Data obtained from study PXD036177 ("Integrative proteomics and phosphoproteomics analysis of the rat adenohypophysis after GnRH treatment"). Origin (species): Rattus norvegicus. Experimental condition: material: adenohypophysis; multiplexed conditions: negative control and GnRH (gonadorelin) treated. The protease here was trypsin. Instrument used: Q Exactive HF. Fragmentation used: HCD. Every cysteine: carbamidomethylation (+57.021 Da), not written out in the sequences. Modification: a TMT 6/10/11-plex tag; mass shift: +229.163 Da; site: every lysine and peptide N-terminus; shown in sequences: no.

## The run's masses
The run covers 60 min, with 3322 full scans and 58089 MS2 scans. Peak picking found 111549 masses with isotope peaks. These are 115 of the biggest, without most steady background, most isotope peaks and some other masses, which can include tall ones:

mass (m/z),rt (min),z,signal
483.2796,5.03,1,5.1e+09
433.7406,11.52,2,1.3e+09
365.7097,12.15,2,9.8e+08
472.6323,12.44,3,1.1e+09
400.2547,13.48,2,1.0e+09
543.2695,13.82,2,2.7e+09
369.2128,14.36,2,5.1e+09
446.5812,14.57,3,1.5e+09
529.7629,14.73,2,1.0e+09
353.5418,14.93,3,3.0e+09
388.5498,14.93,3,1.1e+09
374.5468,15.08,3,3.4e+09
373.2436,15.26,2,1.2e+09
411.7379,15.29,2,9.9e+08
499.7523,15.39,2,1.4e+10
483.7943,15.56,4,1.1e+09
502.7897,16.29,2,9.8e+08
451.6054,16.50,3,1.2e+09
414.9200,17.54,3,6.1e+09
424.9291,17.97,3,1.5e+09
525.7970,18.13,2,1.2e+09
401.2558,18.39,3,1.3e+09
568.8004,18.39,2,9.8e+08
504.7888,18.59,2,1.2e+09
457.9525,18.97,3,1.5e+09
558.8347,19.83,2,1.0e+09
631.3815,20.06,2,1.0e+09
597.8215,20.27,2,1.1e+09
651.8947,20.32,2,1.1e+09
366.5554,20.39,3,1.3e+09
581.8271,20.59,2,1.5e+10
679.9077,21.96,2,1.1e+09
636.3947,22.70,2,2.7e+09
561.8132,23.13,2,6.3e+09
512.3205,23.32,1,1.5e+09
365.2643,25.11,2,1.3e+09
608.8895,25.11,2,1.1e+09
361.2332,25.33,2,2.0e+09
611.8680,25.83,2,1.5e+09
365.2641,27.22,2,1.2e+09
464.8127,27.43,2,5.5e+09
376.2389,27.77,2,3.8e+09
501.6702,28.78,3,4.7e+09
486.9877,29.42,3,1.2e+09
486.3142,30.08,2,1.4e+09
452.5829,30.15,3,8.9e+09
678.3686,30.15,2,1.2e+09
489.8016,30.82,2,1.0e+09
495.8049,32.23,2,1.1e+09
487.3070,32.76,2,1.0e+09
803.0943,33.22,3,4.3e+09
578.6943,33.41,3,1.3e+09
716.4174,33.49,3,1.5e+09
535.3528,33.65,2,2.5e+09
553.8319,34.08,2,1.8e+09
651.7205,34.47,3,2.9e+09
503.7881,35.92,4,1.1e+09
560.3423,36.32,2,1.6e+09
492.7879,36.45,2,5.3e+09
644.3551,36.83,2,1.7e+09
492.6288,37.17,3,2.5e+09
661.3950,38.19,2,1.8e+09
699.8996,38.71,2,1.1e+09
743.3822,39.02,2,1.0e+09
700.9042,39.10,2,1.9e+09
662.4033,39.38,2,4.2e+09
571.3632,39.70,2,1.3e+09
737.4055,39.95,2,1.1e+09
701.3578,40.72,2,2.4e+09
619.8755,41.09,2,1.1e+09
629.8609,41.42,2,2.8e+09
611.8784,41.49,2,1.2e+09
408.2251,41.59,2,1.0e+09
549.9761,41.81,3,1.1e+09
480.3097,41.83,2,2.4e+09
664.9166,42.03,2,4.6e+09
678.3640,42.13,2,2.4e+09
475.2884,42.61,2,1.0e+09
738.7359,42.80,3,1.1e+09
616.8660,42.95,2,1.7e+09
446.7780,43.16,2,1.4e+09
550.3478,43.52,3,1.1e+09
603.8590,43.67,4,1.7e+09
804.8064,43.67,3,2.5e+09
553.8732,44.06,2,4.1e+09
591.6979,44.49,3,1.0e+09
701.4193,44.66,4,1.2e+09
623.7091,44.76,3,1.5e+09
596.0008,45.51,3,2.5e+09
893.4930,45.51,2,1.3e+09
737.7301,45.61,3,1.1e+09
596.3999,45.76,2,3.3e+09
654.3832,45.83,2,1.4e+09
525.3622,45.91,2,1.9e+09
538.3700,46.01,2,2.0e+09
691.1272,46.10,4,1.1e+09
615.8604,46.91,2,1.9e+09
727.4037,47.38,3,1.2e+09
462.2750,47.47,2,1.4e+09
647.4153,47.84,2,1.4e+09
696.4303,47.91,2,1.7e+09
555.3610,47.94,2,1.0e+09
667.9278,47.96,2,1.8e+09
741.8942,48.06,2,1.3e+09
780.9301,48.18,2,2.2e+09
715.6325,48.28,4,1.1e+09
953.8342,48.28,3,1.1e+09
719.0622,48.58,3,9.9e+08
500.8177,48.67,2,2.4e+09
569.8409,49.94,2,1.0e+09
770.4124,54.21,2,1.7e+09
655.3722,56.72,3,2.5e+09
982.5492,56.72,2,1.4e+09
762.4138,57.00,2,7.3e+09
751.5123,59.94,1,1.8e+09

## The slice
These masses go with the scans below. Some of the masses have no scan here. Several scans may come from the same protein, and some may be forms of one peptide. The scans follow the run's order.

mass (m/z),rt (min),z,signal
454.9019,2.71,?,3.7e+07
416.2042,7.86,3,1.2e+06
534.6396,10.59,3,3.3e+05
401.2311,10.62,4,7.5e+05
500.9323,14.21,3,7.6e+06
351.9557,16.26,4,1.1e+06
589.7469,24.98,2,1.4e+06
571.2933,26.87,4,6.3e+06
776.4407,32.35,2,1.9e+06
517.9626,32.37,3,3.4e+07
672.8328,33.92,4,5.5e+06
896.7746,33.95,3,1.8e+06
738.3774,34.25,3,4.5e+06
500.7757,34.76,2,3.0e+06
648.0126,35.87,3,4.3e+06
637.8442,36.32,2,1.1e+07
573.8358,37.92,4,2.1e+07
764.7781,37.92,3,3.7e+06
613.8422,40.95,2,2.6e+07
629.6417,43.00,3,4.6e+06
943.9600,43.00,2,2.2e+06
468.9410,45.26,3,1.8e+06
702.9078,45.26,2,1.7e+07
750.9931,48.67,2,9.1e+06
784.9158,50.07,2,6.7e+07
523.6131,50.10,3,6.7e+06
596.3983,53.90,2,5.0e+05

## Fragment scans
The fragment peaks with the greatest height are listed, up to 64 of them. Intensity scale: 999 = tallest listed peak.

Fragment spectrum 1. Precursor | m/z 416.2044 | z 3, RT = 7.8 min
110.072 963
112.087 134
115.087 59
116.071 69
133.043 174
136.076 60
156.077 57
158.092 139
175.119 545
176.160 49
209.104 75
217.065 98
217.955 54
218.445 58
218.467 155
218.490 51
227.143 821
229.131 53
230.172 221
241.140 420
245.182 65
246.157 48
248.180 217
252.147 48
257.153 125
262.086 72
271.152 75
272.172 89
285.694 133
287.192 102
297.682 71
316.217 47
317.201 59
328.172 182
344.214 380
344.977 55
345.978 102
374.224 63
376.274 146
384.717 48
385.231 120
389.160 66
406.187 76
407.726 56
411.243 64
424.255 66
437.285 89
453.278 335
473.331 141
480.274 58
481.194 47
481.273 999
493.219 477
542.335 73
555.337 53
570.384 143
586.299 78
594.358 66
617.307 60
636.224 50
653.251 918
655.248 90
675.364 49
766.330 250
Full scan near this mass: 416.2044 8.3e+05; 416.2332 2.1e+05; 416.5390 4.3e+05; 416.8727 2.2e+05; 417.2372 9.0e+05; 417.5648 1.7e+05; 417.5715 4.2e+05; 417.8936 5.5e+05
Possible peptides: {"GGHLCSCAR": 0.99}
From: Prolow-density lipoprotein receptor-related protein 1 (Lrp1, G3V928)
Explained peaks:
110.072 imm. H
112.087 imm. R-NH3
133.043 imm. C(cam)
158.092 y1-NH3
175.119 y1
229.131 y2-NH3
230.172 whole tag
241.140 b3 2+
246.157 y2
287.192 b1
297.682 b4 2+
316.217 a2
344.214 b2
389.160 y3-NH3
406.187 y3
453.278 a3
481.273 b3
493.219 y4
594.358 b4
636.224 y5-NH3
653.251 y5
766.330 y6

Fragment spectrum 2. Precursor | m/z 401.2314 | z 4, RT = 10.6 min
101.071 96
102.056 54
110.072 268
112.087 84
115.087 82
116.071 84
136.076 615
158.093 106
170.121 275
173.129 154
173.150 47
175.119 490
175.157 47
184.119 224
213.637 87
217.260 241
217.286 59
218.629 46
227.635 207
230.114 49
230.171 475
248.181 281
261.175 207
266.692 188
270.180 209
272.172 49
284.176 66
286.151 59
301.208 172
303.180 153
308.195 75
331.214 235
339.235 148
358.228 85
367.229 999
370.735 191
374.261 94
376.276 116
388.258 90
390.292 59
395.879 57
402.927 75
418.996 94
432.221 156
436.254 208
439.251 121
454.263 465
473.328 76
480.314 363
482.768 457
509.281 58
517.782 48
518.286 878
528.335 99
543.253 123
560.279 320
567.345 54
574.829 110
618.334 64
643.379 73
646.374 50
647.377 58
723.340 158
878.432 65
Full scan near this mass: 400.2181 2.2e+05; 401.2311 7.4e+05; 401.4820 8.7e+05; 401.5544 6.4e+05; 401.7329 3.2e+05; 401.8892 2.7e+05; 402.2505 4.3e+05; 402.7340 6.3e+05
Possible peptides: {"HSLASTDEKR": 0.99}
From: Prolow-density lipoprotein receptor-related protein 1 (Lrp1, G3V928)
Explained peaks:
102.056 imm. E
110.072 imm. H
112.087 imm. R-NH3
158.093 y1-NH3
175.119 y1
184.119 b1 2+
218.629 b2-H2O 2+
227.635 b2 2+
230.171 whole tag
266.692 y2 2+
284.176 b3 2+
331.214 y3 2+
339.235 a1
367.229 b1
436.254 b2-H2O
439.251 y5 2+
454.263 b2
482.768 y6 2+
509.281 y7-H2O 2+
518.286 y7 2+
567.345 b3
574.829 y8 2+
Another precursor seems to contribute: HLYQEQR (3+), giving y2 303.180, y3 432.221, b2 480.314, y4 560.279, b3 643.379, y5 723.340

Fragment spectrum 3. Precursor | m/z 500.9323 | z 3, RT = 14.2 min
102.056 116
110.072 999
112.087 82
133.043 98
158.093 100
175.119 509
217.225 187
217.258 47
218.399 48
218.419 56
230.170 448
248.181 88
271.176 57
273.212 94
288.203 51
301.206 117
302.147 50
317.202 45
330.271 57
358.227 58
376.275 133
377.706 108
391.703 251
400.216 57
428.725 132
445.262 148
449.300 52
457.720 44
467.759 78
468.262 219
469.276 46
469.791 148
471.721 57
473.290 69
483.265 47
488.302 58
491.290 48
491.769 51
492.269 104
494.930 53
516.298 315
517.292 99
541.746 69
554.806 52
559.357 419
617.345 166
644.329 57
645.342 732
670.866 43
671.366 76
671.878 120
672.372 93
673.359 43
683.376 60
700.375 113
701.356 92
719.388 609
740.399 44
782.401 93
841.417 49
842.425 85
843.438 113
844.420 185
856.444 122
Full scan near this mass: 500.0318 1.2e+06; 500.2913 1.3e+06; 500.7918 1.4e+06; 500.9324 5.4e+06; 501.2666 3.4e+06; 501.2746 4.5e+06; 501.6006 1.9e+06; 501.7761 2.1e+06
Possible peptides: {"SQAEHCGTLIR": 0.99}
From: Mediator of RNA polymerase II transcription subunit 24 (Med24, Q4V8B3)
Explained peaks:
102.056 imm. E
110.072 imm. H
112.087 imm. R-NH3
133.043 imm. C(cam)
158.093 y1-NH3
175.119 y1
230.170 whole tag
271.176 y2-NH3
288.203 y2
317.202 b1
391.703 b5 2+
428.725 y7 2+
445.262 b2
471.721 b6 2+
488.302 a3
494.930 precursor-H2O 3+
516.298 b3
541.746 b8-H2O 2+
559.357 y5
617.345 a4
645.342 b4
719.388 y6
782.401 b5
856.444 y7

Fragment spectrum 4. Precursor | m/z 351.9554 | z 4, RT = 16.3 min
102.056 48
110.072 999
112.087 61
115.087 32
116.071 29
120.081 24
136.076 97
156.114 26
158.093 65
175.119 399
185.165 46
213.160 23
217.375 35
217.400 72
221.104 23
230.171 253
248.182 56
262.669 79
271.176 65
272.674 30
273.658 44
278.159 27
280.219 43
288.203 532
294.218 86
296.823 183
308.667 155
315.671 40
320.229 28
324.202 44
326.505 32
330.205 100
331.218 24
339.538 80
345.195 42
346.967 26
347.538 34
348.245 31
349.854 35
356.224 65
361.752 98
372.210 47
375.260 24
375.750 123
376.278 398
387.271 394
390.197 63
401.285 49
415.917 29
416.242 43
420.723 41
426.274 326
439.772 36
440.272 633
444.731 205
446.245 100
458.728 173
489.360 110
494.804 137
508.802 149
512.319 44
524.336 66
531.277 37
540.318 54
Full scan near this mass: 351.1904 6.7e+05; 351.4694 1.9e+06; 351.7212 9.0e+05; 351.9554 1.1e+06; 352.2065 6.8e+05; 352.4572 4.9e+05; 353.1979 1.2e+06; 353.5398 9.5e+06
Possible peptides: {"DRDYHLK": 0.99}
From: Phosphatidylinositol 3,4,5-trisphosphate-dependent Rac exchanger 1 protein (Prex1, A0A8I6GLR6)
Explained peaks:
110.072 imm. H
112.087 imm. R-NH3
136.076 imm. Y
230.171 whole tag
308.667 b3 2+
345.195 b1
376.278 y1
390.197 b4 2+
458.728 b5 2+
489.360 y2

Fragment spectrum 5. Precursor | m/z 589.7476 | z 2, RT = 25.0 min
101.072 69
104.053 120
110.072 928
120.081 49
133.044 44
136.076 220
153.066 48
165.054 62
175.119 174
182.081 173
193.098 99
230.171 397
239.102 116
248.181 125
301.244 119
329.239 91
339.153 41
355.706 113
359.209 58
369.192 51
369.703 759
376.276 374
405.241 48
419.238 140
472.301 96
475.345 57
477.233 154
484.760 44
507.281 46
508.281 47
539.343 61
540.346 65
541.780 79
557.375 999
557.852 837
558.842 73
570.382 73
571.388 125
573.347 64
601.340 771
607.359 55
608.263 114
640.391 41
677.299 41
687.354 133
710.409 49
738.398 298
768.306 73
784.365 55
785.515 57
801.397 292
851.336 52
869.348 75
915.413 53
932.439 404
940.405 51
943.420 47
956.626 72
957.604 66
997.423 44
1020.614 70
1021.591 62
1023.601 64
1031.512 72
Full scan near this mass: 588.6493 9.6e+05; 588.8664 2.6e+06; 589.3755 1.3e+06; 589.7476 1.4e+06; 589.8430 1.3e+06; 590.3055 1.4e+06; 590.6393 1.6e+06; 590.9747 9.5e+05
Possible peptides: {"SCMCTAGY": 0.70}
From: Prolow-density lipoprotein receptor-related protein 1 (Lrp1, G3V928), if the peptide is right
Explained peaks:
104.053 imm. M
133.044 imm. C(cam)
136.076 imm. Y
182.081 y1
230.171 whole tag
239.102 y2
477.233 b2
608.263 b3
768.306 b4
851.336 b5-H2O
869.348 b5
940.405 b6
997.423 b7

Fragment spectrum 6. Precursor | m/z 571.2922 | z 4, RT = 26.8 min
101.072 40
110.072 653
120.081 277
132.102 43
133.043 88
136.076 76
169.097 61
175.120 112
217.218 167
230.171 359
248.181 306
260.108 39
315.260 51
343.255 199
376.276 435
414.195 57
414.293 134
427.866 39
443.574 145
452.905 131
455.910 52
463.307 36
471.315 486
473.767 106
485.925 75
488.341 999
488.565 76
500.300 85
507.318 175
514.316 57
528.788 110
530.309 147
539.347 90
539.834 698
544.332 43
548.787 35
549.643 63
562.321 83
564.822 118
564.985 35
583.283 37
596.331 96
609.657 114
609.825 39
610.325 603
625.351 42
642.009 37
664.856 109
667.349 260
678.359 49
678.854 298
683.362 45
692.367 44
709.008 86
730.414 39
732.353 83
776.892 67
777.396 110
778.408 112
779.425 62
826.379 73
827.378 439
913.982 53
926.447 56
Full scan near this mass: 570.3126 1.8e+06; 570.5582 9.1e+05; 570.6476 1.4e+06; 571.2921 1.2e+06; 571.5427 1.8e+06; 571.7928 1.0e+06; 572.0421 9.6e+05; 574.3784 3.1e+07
Possible peptides: {"DDKELCHVCCMK": 0.99}
From: Disintegrin and metalloproteinase domain-containing protein 10 (Adam10, Q10743)
Explained peaks:
110.072 imm. H
133.043 imm. C(cam)
230.171 whole tag
376.276 y1
414.195 y4 2+
452.905 b7 3+
473.767 b4 2+
485.925 b8 3+
507.318 y2
530.309 b5 2+
610.325 b6 2+
667.349 y3
678.854 b7 2+
827.378 y4
926.447 y5

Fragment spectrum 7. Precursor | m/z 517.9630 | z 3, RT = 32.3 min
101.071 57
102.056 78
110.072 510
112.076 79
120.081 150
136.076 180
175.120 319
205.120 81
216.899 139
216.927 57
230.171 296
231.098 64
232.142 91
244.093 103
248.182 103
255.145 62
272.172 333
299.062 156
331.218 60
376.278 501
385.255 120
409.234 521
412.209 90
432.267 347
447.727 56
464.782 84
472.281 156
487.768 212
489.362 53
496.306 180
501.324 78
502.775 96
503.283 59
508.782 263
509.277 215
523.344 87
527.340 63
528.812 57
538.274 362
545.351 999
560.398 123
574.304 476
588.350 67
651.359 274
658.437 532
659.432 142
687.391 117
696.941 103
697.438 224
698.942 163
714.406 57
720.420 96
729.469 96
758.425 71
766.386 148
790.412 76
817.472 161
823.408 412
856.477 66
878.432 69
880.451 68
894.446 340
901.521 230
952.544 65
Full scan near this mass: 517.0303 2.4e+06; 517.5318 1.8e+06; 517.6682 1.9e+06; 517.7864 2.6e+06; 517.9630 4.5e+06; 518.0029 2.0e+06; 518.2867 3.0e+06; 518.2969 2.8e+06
Possible peptides: {"TTLLAGDIEHPR": 0.99}
From: Prolow-density lipoprotein receptor-related protein 1 (Lrp1, G3V928)
Explained peaks:
102.056 imm. E
110.072 imm. H
175.120 y1
205.120 y3 2+
230.171 whole tag
244.093 int. AGD
255.145 y2-NH3
272.172 y2
331.218 b1
409.234 y3
412.209 y7 2+
432.267 b2
447.727 y8 2+
527.340 b3-H2O
538.274 y4
545.351 b3
651.359 y5
658.437 b4
729.469 b5
766.386 y6
823.408 y7
894.446 y8
901.521 b7
Another precursor seems to contribute: AASDIAM(+15.99)TELPPTHPIR (4+), giving y3 385.255, b4 574.304, b5 687.391, y6 720.420, b6 758.425, y7 817.472

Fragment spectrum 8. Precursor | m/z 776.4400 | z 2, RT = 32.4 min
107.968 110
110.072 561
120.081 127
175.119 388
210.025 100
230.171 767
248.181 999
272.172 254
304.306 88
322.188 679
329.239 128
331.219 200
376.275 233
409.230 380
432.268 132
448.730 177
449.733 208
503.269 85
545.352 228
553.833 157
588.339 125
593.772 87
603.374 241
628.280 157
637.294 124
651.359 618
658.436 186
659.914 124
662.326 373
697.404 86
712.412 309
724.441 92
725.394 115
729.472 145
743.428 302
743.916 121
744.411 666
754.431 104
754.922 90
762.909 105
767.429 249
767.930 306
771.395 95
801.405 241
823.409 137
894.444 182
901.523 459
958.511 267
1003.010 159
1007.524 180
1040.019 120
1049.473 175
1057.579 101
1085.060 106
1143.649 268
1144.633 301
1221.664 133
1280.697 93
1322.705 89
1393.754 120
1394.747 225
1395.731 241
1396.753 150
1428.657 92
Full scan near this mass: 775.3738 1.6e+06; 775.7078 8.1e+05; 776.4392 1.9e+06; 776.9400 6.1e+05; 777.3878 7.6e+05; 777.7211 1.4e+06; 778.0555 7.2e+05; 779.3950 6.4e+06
Same neutral mass as scan 7, in a different charge state and at about the same time. Recurring here: scan 7's b5, b7, y1, y2, y3, y5, y7 and y8.
Possible peptides: {"TTLLAGDIEHPR": 0.99}
From: Prolow-density lipoprotein receptor-related protein 1 (Lrp1, G3V928)
Explained peaks:
110.072 imm. H
175.119 y1
230.171 whole tag
272.172 y2
331.219 b1
409.230 y3
432.268 b2
545.352 b3
651.359 y5
658.436 b4
729.472 b5
767.429 precursor-H2O 2+
767.930 precursor-NH3 2+
823.409 y7
894.444 y8
901.523 b7
1007.524 y9
1143.649 b9
1221.664 y11
1280.697 b10
Another precursor seems to contribute: DSAWGTSDHSVSQPIMVQR (3+), giving b3 503.269, y6 743.428, y8 958.511, b8 1049.473, y9 1057.579

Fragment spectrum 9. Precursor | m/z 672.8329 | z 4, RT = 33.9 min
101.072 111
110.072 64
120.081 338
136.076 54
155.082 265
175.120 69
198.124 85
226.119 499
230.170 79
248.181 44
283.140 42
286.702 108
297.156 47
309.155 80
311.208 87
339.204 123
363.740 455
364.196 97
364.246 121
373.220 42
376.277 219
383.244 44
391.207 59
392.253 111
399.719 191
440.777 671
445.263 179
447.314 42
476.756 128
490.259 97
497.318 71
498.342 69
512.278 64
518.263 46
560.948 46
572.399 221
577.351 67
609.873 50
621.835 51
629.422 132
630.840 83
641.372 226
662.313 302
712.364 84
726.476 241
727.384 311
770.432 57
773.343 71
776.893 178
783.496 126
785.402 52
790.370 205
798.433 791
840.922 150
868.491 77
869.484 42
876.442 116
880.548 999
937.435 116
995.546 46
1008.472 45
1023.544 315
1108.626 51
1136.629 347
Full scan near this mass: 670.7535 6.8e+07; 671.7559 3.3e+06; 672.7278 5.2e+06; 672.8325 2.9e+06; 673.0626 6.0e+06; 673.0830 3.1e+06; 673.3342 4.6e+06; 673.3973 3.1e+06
Possible peptides: {"SLFPGHPHSAYEQAFQGDESVR": 0.99}
From: Prolow-density lipoprotein receptor-related protein 1 (Lrp1, G3V928)
Explained peaks:
101.072 imm. Q
110.072 imm. H
120.081 imm. F
136.076 imm. Y
175.120 y1
230.170 whole tag
490.259 y4
518.263 b12 3+
560.948 b13 3+
577.351 b3
621.835 b10-H2O 2+
630.840 b10 2+
662.313 y6
712.364 b11 2+
773.343 y7-NH3
776.893 b12 2+
790.370 y7
840.922 b13 2+
868.491 b6
876.442 b14 2+
937.435 y8
1008.472 y9
Another precursor seems to contribute: GGTPGQAPGALPGPGPVK (3+), giving y1 376.277, b3 445.263, y3 572.399, y4 629.422, y5 726.476, y6 783.496, b7 798.433, y7 880.548, b10 1023.544, b11 1136.629

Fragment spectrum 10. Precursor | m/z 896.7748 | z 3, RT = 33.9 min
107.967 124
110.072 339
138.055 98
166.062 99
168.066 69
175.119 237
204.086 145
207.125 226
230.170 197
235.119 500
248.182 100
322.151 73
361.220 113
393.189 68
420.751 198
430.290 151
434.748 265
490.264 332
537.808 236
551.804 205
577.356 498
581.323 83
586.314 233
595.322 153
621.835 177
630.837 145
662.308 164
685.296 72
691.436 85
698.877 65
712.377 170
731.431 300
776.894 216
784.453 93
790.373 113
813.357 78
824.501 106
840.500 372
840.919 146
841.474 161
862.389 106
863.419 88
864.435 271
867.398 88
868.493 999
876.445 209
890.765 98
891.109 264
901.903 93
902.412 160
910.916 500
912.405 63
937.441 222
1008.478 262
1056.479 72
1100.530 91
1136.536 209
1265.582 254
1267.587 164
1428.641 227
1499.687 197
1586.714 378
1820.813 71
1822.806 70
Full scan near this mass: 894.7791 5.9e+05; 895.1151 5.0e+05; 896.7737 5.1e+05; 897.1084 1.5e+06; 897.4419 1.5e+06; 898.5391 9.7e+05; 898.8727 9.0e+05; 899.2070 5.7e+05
The same neutral mass as scan 9, at another charge and at about the same time. The peaks in common include that scan's b13 2+, b14 2+, y1, y4, y6, y7, y8 and y9.
Possible peptides: {"SLFPGHPHSAYEQAFQGDESVR": 0.99}
From: Prolow-density lipoprotein receptor-related protein 1 (Lrp1, G3V928)
Explained peaks:
110.072 imm. H
175.119 y1
207.125 int. HP-CO
230.170 whole tag
235.119 int. HP
322.151 int. PHS
361.220 y3
393.189 int. PHSA
430.290 b2
434.748 b6 2+
490.264 y4
551.804 b8 2+
577.356 b3
586.314 b9-H2O 2+
595.322 b9 2+
621.835 b10-H2O 2+
630.837 b10 2+
662.308 y6
685.296 int. PHSAYE
712.377 b11 2+
731.431 b5
776.894 b12 2+
790.373 y7
840.500 a6
840.919 b13 2+
862.389 y15 2+
868.493 b6
876.445 b14 2+
890.765 precursor-H2O 3+
901.903 y16-H2O 2+
902.412 y16-NH3 2+
910.916 y16 2+
937.441 y8
1008.478 y9
1056.479 y19 2+
1136.536 y10
1265.582 y11
1428.641 y12
1499.687 y13
1586.714 y14
1820.813 y16

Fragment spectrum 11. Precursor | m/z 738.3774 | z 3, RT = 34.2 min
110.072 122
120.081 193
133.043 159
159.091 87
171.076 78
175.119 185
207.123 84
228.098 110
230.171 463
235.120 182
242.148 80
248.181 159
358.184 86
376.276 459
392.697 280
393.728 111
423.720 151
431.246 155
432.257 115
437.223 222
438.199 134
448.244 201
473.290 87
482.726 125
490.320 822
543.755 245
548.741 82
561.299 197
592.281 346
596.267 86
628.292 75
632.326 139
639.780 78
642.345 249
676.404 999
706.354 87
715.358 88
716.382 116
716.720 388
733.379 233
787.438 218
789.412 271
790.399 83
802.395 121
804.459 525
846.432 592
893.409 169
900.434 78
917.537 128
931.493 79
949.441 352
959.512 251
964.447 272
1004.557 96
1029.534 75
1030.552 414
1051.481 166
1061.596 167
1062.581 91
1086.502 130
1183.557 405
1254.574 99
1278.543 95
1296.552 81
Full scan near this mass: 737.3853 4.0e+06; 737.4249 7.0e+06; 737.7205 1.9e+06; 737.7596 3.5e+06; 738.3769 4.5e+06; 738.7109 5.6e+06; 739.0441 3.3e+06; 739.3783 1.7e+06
Possible peptides: {"M(+15.99)APSTCASTGSLQWNK": 0.75}
From: Disintegrin and metalloproteinase domain-containing protein 10 (Adam10, Q10743), if the peptide is right
Explained peaks:
133.043 imm. C(cam)
159.091 imm. W
230.171 whole tag
376.276 y1
448.244 b2
473.290 y2-NH3
490.320 y2
632.326 b4
676.404 y3
715.358 b5-H2O
733.379 b5
787.438 y4-NH3
804.459 y4
893.409 b6
917.537 y5
964.447 b7
1004.557 y6
1051.481 b8
1061.596 y7

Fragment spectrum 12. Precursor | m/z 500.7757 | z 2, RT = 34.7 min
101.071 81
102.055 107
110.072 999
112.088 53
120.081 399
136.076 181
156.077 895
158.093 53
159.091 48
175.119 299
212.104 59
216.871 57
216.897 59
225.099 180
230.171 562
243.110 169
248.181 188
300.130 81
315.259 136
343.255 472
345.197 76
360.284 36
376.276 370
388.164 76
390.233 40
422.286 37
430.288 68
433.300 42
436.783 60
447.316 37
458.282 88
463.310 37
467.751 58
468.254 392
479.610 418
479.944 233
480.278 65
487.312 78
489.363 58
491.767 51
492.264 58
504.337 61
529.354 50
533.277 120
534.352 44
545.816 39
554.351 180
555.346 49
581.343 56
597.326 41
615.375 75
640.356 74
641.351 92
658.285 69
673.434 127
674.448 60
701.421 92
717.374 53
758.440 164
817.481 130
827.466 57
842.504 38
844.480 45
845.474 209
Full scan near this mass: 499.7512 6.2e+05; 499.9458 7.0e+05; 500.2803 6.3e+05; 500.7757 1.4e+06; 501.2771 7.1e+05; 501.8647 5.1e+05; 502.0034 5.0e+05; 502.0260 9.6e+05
Possible peptides: {"LPNFGSH": 0.95}
From: GTPase activating protein and VPS9 domains 1 (Gapvd1, A0A8I5Y674)
Explained peaks:
110.072 imm. H
120.081 imm. F
156.077 y1
212.104 int. PN
225.099 y2-H2O
230.171 whole tag
243.110 y2
300.130 y3
315.259 a1
343.255 b1
491.767 precursor-H2O 2+
492.264 precursor-NH3 2+
554.351 b3
701.421 b4
758.440 b5
817.481 a6
827.466 b6-H2O
845.474 b6

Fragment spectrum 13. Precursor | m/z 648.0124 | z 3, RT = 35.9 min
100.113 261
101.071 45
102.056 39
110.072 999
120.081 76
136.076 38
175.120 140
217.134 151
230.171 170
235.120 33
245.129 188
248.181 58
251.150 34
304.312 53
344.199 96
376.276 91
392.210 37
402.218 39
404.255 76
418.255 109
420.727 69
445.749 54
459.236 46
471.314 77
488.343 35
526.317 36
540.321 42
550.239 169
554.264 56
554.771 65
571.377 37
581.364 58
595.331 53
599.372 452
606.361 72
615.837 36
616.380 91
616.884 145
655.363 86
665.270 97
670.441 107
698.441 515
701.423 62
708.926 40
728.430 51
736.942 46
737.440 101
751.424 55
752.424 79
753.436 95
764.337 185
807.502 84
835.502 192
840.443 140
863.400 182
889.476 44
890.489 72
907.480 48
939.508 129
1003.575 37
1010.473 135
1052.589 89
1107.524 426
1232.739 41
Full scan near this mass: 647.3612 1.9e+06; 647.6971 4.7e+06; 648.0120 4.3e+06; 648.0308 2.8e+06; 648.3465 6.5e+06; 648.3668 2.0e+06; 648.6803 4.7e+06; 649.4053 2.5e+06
Possible peptides: {"LGAQVHPFVVDCSQR": 0.99}
From: Estradiol 17-beta-dehydrogenase 11 (Hsd17b11, Q6AYS8)
Explained peaks:
101.071 imm. Q
110.072 imm. H
120.081 imm. F
175.120 y1
217.134 int. PF-CO
230.171 whole tag
235.120 int. HP
245.129 int. PF
344.199 int. PFV
418.255 b6 2+
471.314 b3
540.321 b8 2+
550.239 y4
554.264 y9 2+
554.771 y9 2+ iso1
571.377 a4
581.364 b4-H2O
599.372 b4
665.270 y5
698.441 b5
764.337 y6
807.502 a6
835.502 b6
863.400 y7
1010.473 y8
1107.524 y9

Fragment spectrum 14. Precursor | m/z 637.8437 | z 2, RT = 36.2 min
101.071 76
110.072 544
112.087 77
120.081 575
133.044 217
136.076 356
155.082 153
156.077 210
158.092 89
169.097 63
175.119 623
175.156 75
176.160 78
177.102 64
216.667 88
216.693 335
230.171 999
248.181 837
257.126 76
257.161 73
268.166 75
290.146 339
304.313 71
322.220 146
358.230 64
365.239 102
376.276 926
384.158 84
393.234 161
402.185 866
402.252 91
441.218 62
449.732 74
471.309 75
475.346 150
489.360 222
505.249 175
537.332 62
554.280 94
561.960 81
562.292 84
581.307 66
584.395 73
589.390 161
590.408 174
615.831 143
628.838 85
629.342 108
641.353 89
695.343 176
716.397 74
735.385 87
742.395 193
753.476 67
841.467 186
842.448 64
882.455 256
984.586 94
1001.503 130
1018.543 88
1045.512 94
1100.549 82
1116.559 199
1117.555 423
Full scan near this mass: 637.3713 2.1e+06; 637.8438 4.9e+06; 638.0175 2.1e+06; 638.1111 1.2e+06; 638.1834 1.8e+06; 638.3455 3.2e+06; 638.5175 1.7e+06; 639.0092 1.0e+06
Possible peptides: {"YFTTVCVR": 0.99}
From: GTPase activating protein and VPS9 domains 1 (Gapvd1, A0A8I5Y674)
Explained peaks:
112.087 imm. R-NH3
120.081 imm. F
133.044 imm. C(cam)
136.076 imm. Y
158.092 y1-NH3
175.119 y1
230.171 whole tag
257.161 y2-NH3
365.239 a1
393.234 b1
628.838 precursor-H2O 2+
629.342 precursor-H2O 2+ iso1
641.353 b3
735.385 y6
742.395 b4
841.467 b5
882.455 y7
1001.503 b6
1100.549 b7

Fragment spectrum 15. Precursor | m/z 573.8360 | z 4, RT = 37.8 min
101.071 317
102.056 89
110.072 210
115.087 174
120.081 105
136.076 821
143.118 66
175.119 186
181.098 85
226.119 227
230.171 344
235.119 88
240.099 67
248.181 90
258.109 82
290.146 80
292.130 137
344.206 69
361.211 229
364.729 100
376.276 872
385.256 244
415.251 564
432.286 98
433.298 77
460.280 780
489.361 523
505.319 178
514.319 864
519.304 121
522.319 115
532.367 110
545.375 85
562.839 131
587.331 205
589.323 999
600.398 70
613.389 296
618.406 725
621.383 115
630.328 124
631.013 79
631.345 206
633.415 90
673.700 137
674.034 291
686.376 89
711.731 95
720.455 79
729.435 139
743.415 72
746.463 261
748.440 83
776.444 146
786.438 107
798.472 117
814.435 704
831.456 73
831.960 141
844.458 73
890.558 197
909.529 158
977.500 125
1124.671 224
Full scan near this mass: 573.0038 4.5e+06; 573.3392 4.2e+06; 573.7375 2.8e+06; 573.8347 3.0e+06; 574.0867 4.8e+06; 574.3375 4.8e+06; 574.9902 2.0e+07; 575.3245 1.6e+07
Possible peptides: {"NAVVQGLEQPHGLVVHPLR": 0.99}
From: Prolow-density lipoprotein receptor-related protein 1 (Lrp1, G3V928)
Explained peaks:
101.071 imm. Q
102.056 imm. E
110.072 imm. H
175.119 y1
230.171 whole tag
385.256 y3
415.251 b2
514.319 b3
522.319 y4
562.839 y10 2+
613.389 b4
621.383 y5
720.455 y6
776.444 y14 2+
798.472 b6
831.960 y15-NH3 2+
890.558 y8
1124.671 y10

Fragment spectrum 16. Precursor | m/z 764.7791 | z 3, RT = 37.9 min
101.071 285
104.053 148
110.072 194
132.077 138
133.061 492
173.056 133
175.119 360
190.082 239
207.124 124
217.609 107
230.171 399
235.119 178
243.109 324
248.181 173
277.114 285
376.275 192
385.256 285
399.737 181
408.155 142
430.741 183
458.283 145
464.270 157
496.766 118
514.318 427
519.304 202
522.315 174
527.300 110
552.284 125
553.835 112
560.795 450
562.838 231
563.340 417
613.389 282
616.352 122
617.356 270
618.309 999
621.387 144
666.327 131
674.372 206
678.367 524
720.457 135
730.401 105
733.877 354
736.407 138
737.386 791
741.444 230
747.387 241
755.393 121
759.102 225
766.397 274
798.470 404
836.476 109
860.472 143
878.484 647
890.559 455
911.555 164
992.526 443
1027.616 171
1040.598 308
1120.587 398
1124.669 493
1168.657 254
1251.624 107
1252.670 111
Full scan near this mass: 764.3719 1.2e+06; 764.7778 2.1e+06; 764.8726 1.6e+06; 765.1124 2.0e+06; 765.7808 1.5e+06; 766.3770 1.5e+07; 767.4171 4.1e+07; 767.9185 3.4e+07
Same neutral mass as scan 15, at another charge and at about the same time. Shared peaks include scan 15's y1, y3, y4, y5, y6, y8, y10 and y10 2+.
Possible peptides: {"NAVVQGLEQPHGLVVHPLR": 0.99}
From: Prolow-density lipoprotein receptor-related protein 1 (Lrp1, G3V928)
Explained peaks:
101.071 imm. Q
110.072 imm. H
175.119 y1
230.171 whole tag
385.256 y3
514.318 b3
522.315 y4
562.838 y10 2+
613.389 b4
621.387 y5
720.457 y6
730.401 b12 2+
741.444 b5
759.102 precursor-NH3 3+
798.470 b6
836.476 b14 2+
890.559 y8
911.555 b7
1027.616 y9
1040.598 b8
1124.669 y10
1168.657 b9

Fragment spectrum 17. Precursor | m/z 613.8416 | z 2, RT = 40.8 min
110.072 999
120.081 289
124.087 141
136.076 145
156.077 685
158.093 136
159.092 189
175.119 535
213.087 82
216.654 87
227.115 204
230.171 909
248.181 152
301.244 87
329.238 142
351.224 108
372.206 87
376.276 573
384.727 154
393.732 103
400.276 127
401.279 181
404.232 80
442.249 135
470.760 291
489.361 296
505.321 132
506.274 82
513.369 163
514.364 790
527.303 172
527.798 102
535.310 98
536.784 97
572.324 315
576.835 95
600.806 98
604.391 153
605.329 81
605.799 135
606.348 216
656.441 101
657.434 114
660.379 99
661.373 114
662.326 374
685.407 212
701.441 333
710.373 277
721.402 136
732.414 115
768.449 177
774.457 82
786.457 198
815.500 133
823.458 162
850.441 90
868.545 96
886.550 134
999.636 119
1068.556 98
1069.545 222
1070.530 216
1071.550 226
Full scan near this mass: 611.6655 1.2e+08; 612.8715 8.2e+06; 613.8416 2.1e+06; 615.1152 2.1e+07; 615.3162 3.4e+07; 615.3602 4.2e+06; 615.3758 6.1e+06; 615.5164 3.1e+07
Possible peptides: {"FEGFIQTR": 0.90}
From: Disintegrin and metalloproteinase domain-containing protein 10 (Adam10, Q10743)
Explained peaks:
120.081 imm. F
158.093 y1-NH3
175.119 y1
230.171 whole tag
535.310 a3
605.329 precursor-NH3 2+
710.373 b4
721.402 y6
823.458 b5
850.441 y7

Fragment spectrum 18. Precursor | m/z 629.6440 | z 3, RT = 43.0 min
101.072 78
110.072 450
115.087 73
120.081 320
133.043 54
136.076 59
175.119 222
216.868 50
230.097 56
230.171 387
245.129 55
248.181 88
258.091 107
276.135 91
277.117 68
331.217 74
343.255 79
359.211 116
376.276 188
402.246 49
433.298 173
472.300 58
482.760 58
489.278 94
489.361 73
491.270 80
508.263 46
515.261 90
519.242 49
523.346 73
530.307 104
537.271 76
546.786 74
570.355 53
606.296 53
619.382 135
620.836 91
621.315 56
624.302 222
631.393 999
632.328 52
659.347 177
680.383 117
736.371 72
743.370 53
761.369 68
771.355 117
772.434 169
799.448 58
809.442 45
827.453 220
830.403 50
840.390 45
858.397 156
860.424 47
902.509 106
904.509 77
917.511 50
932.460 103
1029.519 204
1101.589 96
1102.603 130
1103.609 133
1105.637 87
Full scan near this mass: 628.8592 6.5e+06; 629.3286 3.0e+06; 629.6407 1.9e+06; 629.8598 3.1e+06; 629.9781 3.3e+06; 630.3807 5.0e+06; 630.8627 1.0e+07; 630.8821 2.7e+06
Possible peptides: {"FCSFSPCIEQVQR": 0.99}
From: tRNA (adenine(58)-N(1))-methyltransferase catalytic subunit TRMT61A (Trmt61a, Q6AY46)
Explained peaks:
101.072 imm. Q
120.081 imm. F
133.043 imm. C(cam)
175.119 y1
230.171 whole tag
402.246 y3
515.261 y8 2+
530.307 y4
537.271 b2
606.296 b3-H2O
624.302 b3
659.347 y5
772.434 y6
830.403 a5
840.390 b5-H2O
858.397 b5
932.460 y7
1029.519 y8

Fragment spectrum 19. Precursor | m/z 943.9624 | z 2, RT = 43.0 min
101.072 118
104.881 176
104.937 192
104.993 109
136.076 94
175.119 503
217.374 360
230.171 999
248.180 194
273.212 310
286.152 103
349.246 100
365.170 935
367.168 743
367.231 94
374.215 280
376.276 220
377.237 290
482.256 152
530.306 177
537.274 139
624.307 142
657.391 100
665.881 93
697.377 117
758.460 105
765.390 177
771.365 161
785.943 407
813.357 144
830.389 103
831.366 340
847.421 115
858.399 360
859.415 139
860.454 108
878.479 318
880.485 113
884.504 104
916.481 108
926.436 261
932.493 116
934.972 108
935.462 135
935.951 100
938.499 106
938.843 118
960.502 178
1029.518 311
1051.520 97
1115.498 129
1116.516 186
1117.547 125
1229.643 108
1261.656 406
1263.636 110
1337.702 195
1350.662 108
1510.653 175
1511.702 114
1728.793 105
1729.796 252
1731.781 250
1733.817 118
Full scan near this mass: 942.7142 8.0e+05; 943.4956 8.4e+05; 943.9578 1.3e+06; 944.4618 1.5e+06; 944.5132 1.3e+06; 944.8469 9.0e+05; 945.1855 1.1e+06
Same neutral mass as scan 18, in a different charge state and at about the same time. Shared peaks include that scan's b2, b3, b5, y1, y4 and y8.
Possible peptides: {"FCSFSPCIEQVQR": 0.99}
From: tRNA (adenine(58)-N(1))-methyltransferase catalytic subunit TRMT61A (Trmt61a, Q6AY46)
Explained peaks:
101.072 imm. Q
175.119 y1
230.171 whole tag
286.152 y2-NH3
349.246 a1
377.237 b1
530.306 y4
537.274 b2
624.307 b3
771.365 b4
858.399 b5
935.462 precursor-NH3 2+
1029.518 y8
1115.498 b7
1263.636 y10
1350.662 y11
1510.653 y12

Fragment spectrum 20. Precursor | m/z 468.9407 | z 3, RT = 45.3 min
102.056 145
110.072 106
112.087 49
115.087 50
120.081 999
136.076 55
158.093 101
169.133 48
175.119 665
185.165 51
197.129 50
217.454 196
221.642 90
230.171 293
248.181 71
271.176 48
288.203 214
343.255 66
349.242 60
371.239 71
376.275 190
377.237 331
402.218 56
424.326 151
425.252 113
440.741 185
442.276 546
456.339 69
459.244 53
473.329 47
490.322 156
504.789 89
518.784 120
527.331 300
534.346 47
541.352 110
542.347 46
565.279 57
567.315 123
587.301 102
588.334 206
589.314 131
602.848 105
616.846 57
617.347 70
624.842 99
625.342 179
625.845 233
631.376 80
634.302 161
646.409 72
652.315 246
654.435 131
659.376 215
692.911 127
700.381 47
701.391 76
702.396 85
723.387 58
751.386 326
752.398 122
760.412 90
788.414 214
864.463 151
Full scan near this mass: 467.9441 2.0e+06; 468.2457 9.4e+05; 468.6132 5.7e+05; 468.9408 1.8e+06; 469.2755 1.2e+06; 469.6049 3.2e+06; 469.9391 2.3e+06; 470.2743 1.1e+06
Possible peptides: {"GDYSVLVPGLR": 0.99}
From: Prolow-density lipoprotein receptor-related protein 1 (Lrp1, G3V928)
Explained peaks:
112.087 imm. R-NH3
136.076 imm. Y
158.093 y1-NH3
175.119 y1
221.642 y4 2+
230.171 whole tag
271.176 y5 2+
288.203 y2
402.218 b2
425.252 y4-NH3
442.276 y4
541.352 y5
565.279 b3
634.302 b4-H2O
652.315 b4
654.435 y6
723.387 a5
751.386 b5
864.463 b6

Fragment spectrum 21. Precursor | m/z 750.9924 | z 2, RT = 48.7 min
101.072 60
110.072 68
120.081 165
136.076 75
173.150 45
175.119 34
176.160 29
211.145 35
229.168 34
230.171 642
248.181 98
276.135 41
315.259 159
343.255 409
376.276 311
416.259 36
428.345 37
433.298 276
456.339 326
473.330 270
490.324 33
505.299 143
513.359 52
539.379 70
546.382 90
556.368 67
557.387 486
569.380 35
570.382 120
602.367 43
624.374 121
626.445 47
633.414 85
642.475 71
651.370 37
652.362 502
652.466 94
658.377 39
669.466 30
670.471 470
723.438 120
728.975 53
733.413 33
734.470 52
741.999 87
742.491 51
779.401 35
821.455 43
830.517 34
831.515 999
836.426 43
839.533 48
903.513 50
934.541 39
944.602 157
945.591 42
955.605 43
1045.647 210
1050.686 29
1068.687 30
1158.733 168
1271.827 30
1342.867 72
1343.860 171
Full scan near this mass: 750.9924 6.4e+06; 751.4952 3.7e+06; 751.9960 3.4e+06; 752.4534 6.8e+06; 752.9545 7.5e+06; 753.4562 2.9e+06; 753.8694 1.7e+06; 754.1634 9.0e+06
Possible peptides: {"LLTLPTSIGK": 0.99}
From: Leucine-rich repeat-containing protein 1 (Lrrc1, G3V6R4)
Explained peaks:
211.145 int. LP
230.171 whole tag
315.259 a1
343.255 b1
376.276 y1
416.259 y6 2+
428.345 a2
433.298 y2
456.339 b2
539.379 b3-H2O
546.382 y3
557.387 b3
633.414 y4
642.475 a4
652.466 b4-H2O
670.471 b4
831.515 y6
944.602 y7
955.605 b7
1045.647 y8
1050.686 b8-H2O
1068.687 b8
1158.733 y9

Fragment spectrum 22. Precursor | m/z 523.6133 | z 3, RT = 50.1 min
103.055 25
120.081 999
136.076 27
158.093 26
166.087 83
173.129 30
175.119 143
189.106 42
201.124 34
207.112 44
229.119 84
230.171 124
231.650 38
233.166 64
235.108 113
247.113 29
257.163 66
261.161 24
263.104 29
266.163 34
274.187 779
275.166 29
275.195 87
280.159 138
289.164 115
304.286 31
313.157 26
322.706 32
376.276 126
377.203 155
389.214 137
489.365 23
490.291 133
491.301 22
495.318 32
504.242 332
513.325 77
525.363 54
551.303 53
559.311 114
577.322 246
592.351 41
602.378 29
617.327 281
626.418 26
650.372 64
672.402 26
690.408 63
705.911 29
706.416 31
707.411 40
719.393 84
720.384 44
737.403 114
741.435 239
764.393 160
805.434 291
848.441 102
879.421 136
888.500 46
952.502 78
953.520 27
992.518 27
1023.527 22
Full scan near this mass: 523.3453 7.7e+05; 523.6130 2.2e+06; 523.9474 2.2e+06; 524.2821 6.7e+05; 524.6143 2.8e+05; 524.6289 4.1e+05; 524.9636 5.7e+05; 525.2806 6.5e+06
Possible peptides: {"M(+15.99)LSLDFLDDVR": 0.99}
From: Signal peptidase complex catalytic subunit SEC11A (Sec11a, P42667)
Explained peaks:
120.081 imm. F
158.093 y1-NH3
173.129 int. LS-CO
175.119 y1
201.124 int. LS
229.119 int. LD
230.171 whole tag
233.166 int. FL-CO
235.108 int. DF-CO
257.163 y2-NH3
261.161 int. FL
263.104 int. DF
274.187 y2
377.203 b1
389.214 y3
490.291 b2
504.242 y4
513.325 b3-CH4SO
559.311 b3-H2O
577.322 b3
617.327 y5
672.402 b4-H2O
690.408 b4
741.435 b5-CH4SO
764.393 y6
805.434 b5
879.421 y7
888.500 b6-CH4SO
952.502 b6

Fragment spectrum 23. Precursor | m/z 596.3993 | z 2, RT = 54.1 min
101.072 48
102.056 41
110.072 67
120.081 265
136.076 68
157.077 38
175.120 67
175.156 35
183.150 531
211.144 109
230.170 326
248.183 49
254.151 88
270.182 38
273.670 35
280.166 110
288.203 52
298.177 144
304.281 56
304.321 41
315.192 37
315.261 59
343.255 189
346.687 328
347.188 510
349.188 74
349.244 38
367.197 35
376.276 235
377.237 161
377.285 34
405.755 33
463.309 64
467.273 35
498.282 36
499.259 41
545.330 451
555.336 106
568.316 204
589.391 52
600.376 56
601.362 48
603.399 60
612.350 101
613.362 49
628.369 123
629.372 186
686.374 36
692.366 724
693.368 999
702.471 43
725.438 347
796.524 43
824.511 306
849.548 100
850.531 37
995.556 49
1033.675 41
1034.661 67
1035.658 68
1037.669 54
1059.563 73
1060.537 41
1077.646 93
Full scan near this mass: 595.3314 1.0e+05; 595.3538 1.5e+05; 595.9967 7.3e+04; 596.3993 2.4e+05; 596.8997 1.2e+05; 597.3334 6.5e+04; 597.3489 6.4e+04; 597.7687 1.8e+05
Possible peptides: {"LFVGGIK": 0.60}
From: Heterogeneous nuclear ribonucleoproteins A2/B1 (Hnrnpa2b1, A7VJC2) (or a close relative), if the peptide is right
Explained peaks:
120.081 imm. F
230.170 whole tag
315.261 a1
343.255 b1
376.276 y1
589.391 b3
603.399 y4
702.471 y5
849.548 y6

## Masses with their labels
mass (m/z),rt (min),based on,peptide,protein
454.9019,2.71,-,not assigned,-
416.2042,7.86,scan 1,GGHLCSCAR,Lrp1
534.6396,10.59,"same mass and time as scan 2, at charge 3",HSLASTDEKR,Lrp1
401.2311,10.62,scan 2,HSLASTDEKR,Lrp1
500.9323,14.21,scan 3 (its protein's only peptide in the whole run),SQAEHCGTLIR,Med24 (rests on one peptide)
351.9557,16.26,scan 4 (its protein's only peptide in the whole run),DRDYHLK,Prex1 (rests on one peptide)
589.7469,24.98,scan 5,SCMCTAGY (uncertain),"Lrp1, if the peptide is right"
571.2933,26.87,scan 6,DDKELCHVCCMK,Adam10
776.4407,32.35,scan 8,TTLLAGDIEHPR,Lrp1
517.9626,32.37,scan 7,TTLLAGDIEHPR,Lrp1
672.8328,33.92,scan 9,SLFPGHPHSAYEQAFQGDESVR,Lrp1
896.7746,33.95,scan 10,SLFPGHPHSAYEQAFQGDESVR,Lrp1
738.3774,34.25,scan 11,M(+15.99)APSTCASTGSLQWNK (uncertain),"Adam10, if the peptide is right"
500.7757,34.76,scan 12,LPNFGSH,Gapvd1
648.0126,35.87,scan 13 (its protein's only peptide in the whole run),LGAQVHPFVVDCSQR,Hsd17b11 (rests on one peptide)
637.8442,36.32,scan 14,YFTTVCVR,Gapvd1
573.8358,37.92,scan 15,NAVVQGLEQPHGLVVHPLR,Lrp1
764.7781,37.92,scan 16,NAVVQGLEQPHGLVVHPLR,Lrp1
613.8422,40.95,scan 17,FEGFIQTR,Adam10
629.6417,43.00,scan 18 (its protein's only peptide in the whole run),FCSFSPCIEQVQR,Trmt61a (rests on one peptide)
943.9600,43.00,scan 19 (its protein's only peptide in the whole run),FCSFSPCIEQVQR,Trmt61a (rests on one peptide)
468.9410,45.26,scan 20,GDYSVLVPGLR,Lrp1
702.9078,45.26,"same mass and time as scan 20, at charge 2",GDYSVLVPGLR,Lrp1
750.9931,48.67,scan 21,LLTLPTSIGK,Lrrc1
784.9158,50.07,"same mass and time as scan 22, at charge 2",M(+15.99)LSLDFLDDVR,Sec11a
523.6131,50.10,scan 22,M(+15.99)LSLDFLDDVR,Sec11a
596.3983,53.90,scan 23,LFVGGIK (uncertain),"Hnrnpa2b1 (or a close relative), if the peptide is right"

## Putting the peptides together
- Scans 1, 2, 7, 8, 9, 10, 15, 16 and 20: 6 peptides of Prolow-density lipoprotein receptor-related protein 1 (Lrp1, G3V928). These scans cover residues 1288-1298, 1380-1391, 1696-1714, 3844-3852, 3881-3902 and 4520-4529 of its 4545 residues. Scan 5 may belong here too.
- Scans 6 and 17: 2 peptides of Disintegrin and metalloproteinase domain-containing protein 10 (Adam10, Q10743). These scans cover residues 124-131 and 590-601 of its 749 residues. Scan 11 may belong here too.
- Scans 12 and 14: 2 peptides of GTPase activating protein and VPS9 domains 1 (Gapvd1, A0A8I5Y674). These scans cover residues 898-904 and 1227-1234 of its 1457 residues.